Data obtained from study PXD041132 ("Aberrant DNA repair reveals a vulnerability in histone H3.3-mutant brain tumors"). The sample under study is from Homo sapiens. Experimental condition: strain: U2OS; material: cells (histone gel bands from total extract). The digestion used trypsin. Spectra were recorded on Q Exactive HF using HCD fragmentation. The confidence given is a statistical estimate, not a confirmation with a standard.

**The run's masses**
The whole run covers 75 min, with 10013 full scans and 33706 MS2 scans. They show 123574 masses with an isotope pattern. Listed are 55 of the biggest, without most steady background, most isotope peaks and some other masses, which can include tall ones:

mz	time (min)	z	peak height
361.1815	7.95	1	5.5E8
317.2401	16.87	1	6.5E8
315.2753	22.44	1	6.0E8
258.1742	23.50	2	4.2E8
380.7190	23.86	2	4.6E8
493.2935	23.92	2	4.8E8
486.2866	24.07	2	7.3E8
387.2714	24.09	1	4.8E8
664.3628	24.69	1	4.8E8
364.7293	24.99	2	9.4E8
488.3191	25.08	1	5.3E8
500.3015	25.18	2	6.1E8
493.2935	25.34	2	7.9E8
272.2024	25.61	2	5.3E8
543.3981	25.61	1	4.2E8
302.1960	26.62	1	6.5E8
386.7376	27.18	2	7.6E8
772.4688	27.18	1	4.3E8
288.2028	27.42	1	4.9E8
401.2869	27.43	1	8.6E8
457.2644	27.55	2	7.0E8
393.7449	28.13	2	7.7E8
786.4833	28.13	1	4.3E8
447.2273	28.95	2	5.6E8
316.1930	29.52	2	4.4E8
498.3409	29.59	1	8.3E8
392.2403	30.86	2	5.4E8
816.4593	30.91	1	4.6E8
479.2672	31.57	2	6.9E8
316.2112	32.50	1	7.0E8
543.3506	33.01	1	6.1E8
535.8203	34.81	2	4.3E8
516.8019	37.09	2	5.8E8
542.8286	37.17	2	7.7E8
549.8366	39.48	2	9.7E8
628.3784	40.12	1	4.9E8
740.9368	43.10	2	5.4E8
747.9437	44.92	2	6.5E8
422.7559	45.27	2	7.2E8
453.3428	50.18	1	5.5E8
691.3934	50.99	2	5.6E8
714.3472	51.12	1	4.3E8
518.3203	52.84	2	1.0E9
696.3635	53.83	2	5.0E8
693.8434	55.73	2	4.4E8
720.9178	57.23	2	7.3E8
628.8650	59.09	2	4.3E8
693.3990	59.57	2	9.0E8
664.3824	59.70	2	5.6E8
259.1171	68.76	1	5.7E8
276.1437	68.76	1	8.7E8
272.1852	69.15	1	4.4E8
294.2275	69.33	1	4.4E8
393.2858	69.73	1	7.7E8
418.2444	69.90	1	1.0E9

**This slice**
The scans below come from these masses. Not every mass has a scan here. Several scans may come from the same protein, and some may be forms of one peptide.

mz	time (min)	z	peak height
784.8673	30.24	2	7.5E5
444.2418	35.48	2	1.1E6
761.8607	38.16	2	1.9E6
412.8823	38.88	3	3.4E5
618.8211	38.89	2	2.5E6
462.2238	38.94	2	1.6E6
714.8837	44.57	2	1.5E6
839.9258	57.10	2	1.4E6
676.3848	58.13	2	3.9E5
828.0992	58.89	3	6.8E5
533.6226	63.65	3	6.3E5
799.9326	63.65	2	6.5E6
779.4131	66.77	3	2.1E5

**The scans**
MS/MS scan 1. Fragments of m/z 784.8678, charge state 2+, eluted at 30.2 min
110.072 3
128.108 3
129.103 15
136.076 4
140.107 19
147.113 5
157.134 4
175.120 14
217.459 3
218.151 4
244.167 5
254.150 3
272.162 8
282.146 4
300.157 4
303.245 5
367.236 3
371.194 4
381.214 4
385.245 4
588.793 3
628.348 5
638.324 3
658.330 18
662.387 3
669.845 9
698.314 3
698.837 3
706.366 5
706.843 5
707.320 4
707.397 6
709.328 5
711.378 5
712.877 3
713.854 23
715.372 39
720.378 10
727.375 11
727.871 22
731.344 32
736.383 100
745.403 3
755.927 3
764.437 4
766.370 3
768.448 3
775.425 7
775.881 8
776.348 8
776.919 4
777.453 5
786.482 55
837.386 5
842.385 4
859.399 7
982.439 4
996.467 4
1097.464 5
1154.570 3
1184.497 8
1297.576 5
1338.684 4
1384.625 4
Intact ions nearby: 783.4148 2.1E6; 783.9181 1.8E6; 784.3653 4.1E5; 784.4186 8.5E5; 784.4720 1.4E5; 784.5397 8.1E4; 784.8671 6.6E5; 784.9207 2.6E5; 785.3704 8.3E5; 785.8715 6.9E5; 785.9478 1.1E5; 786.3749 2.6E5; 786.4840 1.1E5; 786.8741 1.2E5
Labelled peaks:
147.11 y1 +K
766.37 y7
982.44 y9 +SE
1097.46 y10 +D
1184.50 y11 +S
1297.58 y12 +L
1384.63 y13 +S
272.16 b2 +K(+56.03)S
385.25 b3 +L
129.10 y1-H2O
254.15 b2-H2O
367.24 b3-H2O
157.13 a1
244.17 a2
776.35 p-NH3^2
Peptide candidates:
1. K(+56.03)SLSDSESDDSKSK | 40%

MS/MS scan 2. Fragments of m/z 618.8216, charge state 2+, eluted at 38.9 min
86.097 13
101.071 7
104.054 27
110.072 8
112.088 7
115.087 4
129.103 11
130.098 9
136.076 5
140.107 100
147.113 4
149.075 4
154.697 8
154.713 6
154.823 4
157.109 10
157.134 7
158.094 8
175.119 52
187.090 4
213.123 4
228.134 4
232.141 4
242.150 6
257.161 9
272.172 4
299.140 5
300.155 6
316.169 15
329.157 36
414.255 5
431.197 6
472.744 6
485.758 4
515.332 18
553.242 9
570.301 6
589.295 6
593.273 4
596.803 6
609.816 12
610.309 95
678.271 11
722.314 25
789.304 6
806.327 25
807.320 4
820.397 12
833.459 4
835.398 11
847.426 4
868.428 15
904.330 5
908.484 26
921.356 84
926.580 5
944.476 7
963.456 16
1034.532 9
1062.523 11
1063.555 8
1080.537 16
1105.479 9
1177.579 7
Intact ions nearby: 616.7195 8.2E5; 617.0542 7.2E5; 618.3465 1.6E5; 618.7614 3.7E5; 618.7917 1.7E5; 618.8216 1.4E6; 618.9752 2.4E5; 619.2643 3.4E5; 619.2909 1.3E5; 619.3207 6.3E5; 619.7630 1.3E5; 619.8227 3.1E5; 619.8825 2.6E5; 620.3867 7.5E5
Labelled peaks:
175.12 y1 +R
515.33 y4 +LQV
908.48 y7 +TYE
1080.54 y9 +GD
329.16 b3 +RGD
593.27 b5 +TY
722.31 b6 +E
835.40 b7 +L
963.46 b8 +Q
1062.52 b9 +V
157.11 y1-H2O
158.09 y1-NH3
257.16 y2-NH3
1034.53 a9
609.82 p-H2O^2
610.31 p-NH3^2
228.13 internal-QV
242.15 internal-LQ
86.10 immonium L/I
101.07 immonium Q
112.09 immonium R-NH3
136.08 immonium Y
Peptide candidates:
1. RGDTYELQVR | 99%

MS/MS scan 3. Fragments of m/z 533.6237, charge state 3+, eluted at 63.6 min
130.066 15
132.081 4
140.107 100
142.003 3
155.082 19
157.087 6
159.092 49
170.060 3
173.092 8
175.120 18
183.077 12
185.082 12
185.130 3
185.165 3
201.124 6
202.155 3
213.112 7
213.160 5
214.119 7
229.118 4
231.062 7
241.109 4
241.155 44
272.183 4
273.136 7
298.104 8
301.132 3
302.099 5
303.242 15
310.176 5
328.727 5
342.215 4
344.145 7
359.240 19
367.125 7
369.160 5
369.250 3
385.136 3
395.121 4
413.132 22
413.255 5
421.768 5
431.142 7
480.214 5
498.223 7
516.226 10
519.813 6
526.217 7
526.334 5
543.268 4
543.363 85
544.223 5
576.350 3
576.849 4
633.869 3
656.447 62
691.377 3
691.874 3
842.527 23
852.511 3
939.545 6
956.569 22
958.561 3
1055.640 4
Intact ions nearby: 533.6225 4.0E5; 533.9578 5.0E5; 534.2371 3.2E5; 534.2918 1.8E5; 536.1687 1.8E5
Labelled peaks:
175.12 y1 +R
359.24 y2 +K(+56.03)
543.36 y3 +K(+56.03)
272.18 y3^2
656.45 y4 +L
328.73 y4^2
842.53 y5 +W
421.77 y5^2
956.57 y6 +N
1055.64 y7 +V
431.14 b4
544.22 b5 +I
342.22 y2-NH3
526.33 y3-NH3
413.26 y5-NH3^2
939.55 y6-NH3
519.81 y7-NH3^2
576.35 y8-NH3^2
633.87 y9-NH3^2
691.38 y10-NH3^2
183.08 b2-H2O
298.10 b3-H2O
413.13 b4-H2O
526.22 b5-H2O
173.09 a2
185.17 internal-IV-CO
201.12 internal-DI-CO
213.16 internal-IV
214.12 internal-VN
229.12 internal-DI
231.06 internal-DD
273.14 internal-NW-CO
301.13 internal-NW
302.10 internal-ADD
344.15 internal-DDI
369.25 internal-K(+56.03)K(+56.03)
159.09 immonium W
576.85 y8-NH3^2+i
691.87 y10-NH3^2+i
Peptide candidates:
1. EADDIVNWLK(+56.03)K(+56.03)R | 90%

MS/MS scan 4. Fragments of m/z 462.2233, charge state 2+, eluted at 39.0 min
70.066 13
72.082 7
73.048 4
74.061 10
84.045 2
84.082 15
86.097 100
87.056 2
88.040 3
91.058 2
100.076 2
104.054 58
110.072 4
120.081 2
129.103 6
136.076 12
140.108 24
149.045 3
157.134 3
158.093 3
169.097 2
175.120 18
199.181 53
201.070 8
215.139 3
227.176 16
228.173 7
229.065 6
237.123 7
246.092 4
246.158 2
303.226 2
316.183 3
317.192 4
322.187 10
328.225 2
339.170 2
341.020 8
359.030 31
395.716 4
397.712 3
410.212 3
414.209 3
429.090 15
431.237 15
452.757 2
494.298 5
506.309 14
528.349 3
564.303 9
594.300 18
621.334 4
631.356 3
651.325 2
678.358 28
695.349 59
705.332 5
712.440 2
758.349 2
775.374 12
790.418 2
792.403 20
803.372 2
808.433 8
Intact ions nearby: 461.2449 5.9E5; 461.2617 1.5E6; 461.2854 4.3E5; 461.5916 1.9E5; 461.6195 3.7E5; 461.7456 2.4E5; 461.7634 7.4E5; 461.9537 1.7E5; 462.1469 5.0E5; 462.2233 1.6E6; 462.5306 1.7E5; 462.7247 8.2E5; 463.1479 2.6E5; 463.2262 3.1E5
Labelled peaks:
175.12 y1 +R
322.19 y2 +F
506.31 y3 +K(+56.03)
621.33 y4 +D
678.36 y5 +G
792.40 y6 +N
246.09 b2 +MN
158.09 y1-NH3
775.37 y6-NH3
229.07 b2-NH3
87.06 immonium N
88.04 immonium D
104.05 immonium M
120.08 immonium F
Peptide candidates:
1. MNGDK(+56.03)FR | 90%

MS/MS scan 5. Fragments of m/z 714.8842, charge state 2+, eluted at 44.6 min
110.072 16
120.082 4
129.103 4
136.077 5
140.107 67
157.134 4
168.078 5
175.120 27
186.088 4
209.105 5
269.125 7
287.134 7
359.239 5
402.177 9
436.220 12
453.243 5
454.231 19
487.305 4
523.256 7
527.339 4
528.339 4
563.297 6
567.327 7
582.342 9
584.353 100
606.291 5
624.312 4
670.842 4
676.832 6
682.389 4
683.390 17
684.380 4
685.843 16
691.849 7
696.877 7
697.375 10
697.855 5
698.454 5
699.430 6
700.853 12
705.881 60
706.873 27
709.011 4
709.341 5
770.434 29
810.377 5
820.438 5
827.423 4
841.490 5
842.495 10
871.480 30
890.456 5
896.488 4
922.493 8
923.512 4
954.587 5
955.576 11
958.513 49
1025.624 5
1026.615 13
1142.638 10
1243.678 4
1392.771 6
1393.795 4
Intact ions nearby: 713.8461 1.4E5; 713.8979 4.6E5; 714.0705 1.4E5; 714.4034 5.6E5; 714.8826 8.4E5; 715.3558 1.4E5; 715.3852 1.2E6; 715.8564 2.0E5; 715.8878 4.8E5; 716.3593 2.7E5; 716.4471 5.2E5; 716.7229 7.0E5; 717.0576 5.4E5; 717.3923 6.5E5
Labelled peaks:
175.12 y1 +R
359.24 y2 +K(+56.03)
487.31 y3 +Q
584.35 y4 +P
770.43 y5 +W
871.48 y6 +T
958.51 y7 +S
1142.64 y8 +K(+56.03)
1243.68 y9 +T
186.09 b2 +QG
287.13 b3 +T
567.33 y4-NH3
168.08 b2-H2O
269.13 b3-H2O
453.24 b4-H2O
454.23 b4-NH3
705.88 p-H2O^2
Peptide candidates:
1. QGTK(+56.03)STWPQK(+56.03)R | 90%

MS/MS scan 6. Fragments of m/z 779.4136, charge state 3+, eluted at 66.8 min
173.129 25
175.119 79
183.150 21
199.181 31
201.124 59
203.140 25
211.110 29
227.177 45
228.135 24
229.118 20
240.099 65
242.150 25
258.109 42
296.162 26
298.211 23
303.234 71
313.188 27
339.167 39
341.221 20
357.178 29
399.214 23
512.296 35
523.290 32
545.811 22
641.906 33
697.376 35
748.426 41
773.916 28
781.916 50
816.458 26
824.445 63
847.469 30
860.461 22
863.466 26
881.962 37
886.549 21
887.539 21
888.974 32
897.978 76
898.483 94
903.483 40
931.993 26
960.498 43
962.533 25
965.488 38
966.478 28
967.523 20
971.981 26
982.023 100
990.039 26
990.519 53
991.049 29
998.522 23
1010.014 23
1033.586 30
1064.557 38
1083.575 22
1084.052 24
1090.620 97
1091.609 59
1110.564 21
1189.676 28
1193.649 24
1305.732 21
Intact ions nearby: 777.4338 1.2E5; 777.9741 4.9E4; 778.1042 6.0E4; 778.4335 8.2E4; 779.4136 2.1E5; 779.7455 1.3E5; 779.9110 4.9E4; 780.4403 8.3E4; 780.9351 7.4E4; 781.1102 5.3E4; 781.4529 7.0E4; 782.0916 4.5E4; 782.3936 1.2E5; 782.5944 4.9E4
Labelled peaks:
175.12 y1 +R
399.21 y3 +SH
512.30 y4 +L
748.43 y6 +HV
1033.59 y9 +SVV
1090.62 y10 +G
545.81 y10^2
1189.68 y11 +V
773.92 y14^2 +EDL
824.45 y15^2 +T
897.98 y16^2 +F
990.04 y17^2 +K(+56.03)
229.12 b2 +EV
357.18 b3 +Q
888.97 y16-H2O^2
211.11 b2-H2O
339.17 b3-H2O
523.29 b4-H2O
903.48 b16-H2O^2
960.50 b17-NH3^2
201.12 a2
898.48 y16^2+i
Peptide candidates:
1. EVQK(+56.03)FTEDLVGSVVHVLSHR at M+1 | 90%

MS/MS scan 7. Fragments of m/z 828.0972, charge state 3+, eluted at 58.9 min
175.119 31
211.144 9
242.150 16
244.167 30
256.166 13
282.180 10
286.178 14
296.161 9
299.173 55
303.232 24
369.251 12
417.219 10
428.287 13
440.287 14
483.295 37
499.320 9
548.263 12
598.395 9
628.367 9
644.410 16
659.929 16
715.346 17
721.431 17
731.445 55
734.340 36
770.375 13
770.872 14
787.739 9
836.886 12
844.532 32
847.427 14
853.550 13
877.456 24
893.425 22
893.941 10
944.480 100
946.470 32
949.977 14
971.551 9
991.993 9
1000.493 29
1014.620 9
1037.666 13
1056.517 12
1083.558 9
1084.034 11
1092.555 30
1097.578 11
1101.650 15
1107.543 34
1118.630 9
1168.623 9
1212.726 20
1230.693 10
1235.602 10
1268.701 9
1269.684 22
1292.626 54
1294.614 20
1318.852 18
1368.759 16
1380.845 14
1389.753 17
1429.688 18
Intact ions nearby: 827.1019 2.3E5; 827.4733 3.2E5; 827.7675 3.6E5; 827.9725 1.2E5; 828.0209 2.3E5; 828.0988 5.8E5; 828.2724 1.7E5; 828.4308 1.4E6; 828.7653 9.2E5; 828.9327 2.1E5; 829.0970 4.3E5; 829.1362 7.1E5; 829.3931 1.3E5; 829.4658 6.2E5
Labelled peaks:
175.12 y1 +R
417.22 y3 +NQ
548.26 y4 +M
734.34 y5 +W
847.43 y6 +I
944.48 y7 +P
1107.54 y8 +Y
1235.60 y9 +Q
1292.63 y10 +G
1429.69 y11 +H
715.35 y11^2
836.89 y13^2 +DQ
893.43 y14^2 +L
949.98 y15^2 +L
1000.49 y16^2 +T
1092.56 y17^2 +K(+56.03)
299.17 b2 +NK(+56.03)
483.30 b3 +K(+56.03)
242.15 b3^2
770.87 y12-NH3^2
991.99 y16-NH3^2
1083.56 y17-H2O^2
1084.03 y17-NH3^2
211.14 internal-PI
286.18 internal-K(+56.03)T
369.25 internal-K(+56.03)K(+56.03)
Peptide candidates:
1. NK(+56.03)K(+56.03)TLLDQHGQYPIWMNQR | 90%

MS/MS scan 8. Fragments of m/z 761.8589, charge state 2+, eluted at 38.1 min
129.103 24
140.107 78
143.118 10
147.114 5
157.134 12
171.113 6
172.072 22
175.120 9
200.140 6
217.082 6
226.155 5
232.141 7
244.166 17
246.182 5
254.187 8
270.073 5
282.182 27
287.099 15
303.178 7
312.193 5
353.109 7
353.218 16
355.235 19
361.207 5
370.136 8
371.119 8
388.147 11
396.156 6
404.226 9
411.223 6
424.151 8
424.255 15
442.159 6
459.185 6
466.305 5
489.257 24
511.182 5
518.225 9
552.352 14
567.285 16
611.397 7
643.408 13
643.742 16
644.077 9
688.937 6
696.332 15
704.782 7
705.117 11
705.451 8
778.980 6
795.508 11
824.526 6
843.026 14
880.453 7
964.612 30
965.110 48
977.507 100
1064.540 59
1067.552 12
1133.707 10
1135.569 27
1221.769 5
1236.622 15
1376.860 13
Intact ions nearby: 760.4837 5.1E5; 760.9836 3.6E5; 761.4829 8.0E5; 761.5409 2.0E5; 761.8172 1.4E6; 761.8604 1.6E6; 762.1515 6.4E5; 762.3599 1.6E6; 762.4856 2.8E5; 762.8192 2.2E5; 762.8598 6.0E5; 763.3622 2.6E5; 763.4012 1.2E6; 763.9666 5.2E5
Labelled peaks:
175.12 y1 +R
232.14 y2 +G
303.18 y3 +A
404.23 y4 +T
567.29 y5 +Y
696.33 y6 +E
880.45 y7 +K(+56.03)
977.51 y8 +P
489.26 y8^2
1064.54 y9 +S
1135.57 y10 +A
1236.62 y11 +T
172.07 b2 +NG
287.10 b3 +D
388.15 b4 +T
459.19 b5 +A
270.07 b3-NH3
370.14 b4-H2O
371.12 b4-NH3
442.16 b5-NH3
411.22 internal-PK(+56.03)E
Peptide candidates:
1. NGDTASPK(+56.03)EYTAGR | 90%

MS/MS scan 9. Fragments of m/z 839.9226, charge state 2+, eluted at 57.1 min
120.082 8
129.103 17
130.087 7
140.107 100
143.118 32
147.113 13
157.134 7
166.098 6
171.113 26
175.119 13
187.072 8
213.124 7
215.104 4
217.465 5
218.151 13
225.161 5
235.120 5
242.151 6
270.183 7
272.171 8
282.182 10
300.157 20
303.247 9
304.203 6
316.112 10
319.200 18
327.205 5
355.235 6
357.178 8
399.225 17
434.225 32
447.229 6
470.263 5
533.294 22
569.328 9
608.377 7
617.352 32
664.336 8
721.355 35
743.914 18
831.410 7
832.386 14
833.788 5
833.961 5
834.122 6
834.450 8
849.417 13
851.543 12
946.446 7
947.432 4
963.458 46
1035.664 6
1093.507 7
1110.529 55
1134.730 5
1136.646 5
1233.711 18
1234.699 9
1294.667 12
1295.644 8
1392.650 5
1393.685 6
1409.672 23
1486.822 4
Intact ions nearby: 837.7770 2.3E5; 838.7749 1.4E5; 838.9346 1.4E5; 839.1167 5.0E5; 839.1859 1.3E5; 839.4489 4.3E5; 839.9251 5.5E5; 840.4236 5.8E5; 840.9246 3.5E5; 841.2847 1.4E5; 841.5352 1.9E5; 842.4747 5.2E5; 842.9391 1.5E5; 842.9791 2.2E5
Labelled peaks:
147.11 y1 +K
218.15 y2 +A
319.20 y3 +T
434.23 y4 +D
533.29 y5 +V
664.34 y6 +M
721.36 y7 +G
849.42 y8 +Q
963.46 y9 +N
1110.53 y10 +F
1409.67 y12 +DK(+56.03)
171.11 b2 +GL
270.18 b3 +V
569.33 b5 +DK(+56.03)
129.10 y1-H2O
130.09 y1-NH3
832.39 y8-NH3
1093.51 y10-NH3
1392.65 y12-NH3
143.12 a2
831.41 p-NH3^2
215.10 internal-VD
300.16 internal-DK(+56.03)
399.23 internal-VDK(+56.03)
447.23 internal-DK(+56.03)F
120.08 immonium F
Peptide candidates:
1. GLVDK(+56.03)FNQGMVDTAK | 90%

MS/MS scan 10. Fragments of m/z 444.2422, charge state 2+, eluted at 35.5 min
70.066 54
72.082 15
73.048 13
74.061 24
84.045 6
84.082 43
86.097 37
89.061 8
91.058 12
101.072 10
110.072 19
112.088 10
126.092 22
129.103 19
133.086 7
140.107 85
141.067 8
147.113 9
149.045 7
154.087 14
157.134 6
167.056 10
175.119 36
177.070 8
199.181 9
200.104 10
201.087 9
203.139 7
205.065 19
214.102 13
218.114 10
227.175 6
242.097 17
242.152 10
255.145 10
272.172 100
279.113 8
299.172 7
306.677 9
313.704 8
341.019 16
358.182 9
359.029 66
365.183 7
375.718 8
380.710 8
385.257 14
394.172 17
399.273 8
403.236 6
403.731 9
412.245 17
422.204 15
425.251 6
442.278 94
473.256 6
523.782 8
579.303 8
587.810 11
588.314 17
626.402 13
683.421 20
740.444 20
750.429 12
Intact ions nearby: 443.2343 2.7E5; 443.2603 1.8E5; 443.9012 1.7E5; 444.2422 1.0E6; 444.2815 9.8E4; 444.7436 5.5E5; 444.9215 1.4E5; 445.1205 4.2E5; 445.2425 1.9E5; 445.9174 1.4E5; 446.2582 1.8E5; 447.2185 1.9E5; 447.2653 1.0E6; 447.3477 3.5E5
Labelled peaks:
175.12 y1 +R
272.17 y2 +P
385.26 y3 +I
442.28 y4 +G
626.40 y5 +K(+56.03)
313.70 y5^2
683.42 y6 +G
740.44 y7 +G
205.07 b2 +M(+15.99)G
255.15 y2-NH3
425.25 y4-NH3
141.07 b2-CH4SO
177.07 a2
412.25 p-CH4SO^2
299.17 internal-GGK(+56.03)
70.07 immonium P
86.10 immonium L/I
112.09 immonium R-NH3
Peptide candidates:
1. M(+15.99)GGK(+56.03)GIPR | 90%

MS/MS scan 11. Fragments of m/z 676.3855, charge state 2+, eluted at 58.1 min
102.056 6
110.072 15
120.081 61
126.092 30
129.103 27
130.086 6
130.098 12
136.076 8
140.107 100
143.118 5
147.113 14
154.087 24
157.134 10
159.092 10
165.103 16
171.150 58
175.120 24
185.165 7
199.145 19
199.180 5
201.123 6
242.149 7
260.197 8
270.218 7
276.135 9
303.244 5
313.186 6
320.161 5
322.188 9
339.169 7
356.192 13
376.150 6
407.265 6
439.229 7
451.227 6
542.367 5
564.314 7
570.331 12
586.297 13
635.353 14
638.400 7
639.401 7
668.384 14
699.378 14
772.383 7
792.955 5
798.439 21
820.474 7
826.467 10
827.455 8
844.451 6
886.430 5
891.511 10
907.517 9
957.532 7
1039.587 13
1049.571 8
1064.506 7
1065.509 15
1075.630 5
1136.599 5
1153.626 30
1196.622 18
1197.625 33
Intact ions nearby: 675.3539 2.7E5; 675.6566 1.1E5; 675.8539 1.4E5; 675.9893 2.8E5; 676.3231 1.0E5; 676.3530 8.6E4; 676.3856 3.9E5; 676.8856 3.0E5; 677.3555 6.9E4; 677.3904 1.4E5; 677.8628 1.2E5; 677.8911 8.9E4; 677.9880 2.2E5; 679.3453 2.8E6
Labelled peaks:
147.11 y1 +K
260.20 y2 +L
407.27 y3 +F
570.33 y4 +Y
699.38 y5 +E
798.44 y6 +V
1039.59 y8 +GK(+56.03)
1153.63 y9 +N
199.15 b2 +VV
313.19 b3 +N
129.10 y1-H2O
130.09 y1-NH3
1136.60 y9-NH3
171.15 a2
356.19 internal-NGK(+56.03)
102.06 immonium E
120.08 immonium F
136.08 immonium Y
Peptide candidates:
1. VVNGK(+56.03)VEYFLK | 90%

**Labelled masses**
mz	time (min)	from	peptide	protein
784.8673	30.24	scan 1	K(+56.03)SLSDSESDDSKSK (only a guess)	CBX3, if the peptide is right
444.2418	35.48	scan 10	M(+15.99)GGK(+56.03)GIPR	DNAJA3
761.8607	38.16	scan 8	NGDTASPK(+56.03)EYTAGR	P4HB
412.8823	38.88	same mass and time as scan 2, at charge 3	RGDTYELQVR	MAGT1
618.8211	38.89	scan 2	RGDTYELQVR	MAGT1
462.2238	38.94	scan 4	MNGDK(+56.03)FR	MAGT1 (or a close relative)
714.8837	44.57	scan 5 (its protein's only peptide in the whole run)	QGTK(+56.03)STWPQK(+56.03)R	RRP7A (rests on one peptide)
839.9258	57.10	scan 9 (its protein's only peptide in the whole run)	GLVDK(+56.03)FNQGMVDTAK	CRELD2 (rests on one peptide)
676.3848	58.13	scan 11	VVNGK(+56.03)VEYFLK	CBX3
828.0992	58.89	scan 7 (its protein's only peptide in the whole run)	NK(+56.03)K(+56.03)TLLDQHGQYPIWMNQR	LLPH (rests on one peptide)
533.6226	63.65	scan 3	EADDIVNWLK(+56.03)K(+56.03)R	P4HB
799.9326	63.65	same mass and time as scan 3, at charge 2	EADDIVNWLK(+56.03)K(+56.03)R	P4HB
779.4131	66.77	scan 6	EVQK(+56.03)FTEDLVGSVVHVLSHR at M+1	MEAK7

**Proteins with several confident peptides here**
- Scans 2 and 4: 2 peptides of Dolichyl-diphosphooligosaccharide--protein glycosyltransferase subunit MAGT1 (MAGT1, Q9H0U3). These scans cover residues 56-62 and 150-159 of its 335 residues. 1 of the peptides could also come from a close relative.
- Scans 3 and 8: 2 peptides of Protein disulfide-isomerase (P4HB, P07237). These scans cover residues 107-132 of its 508 residues.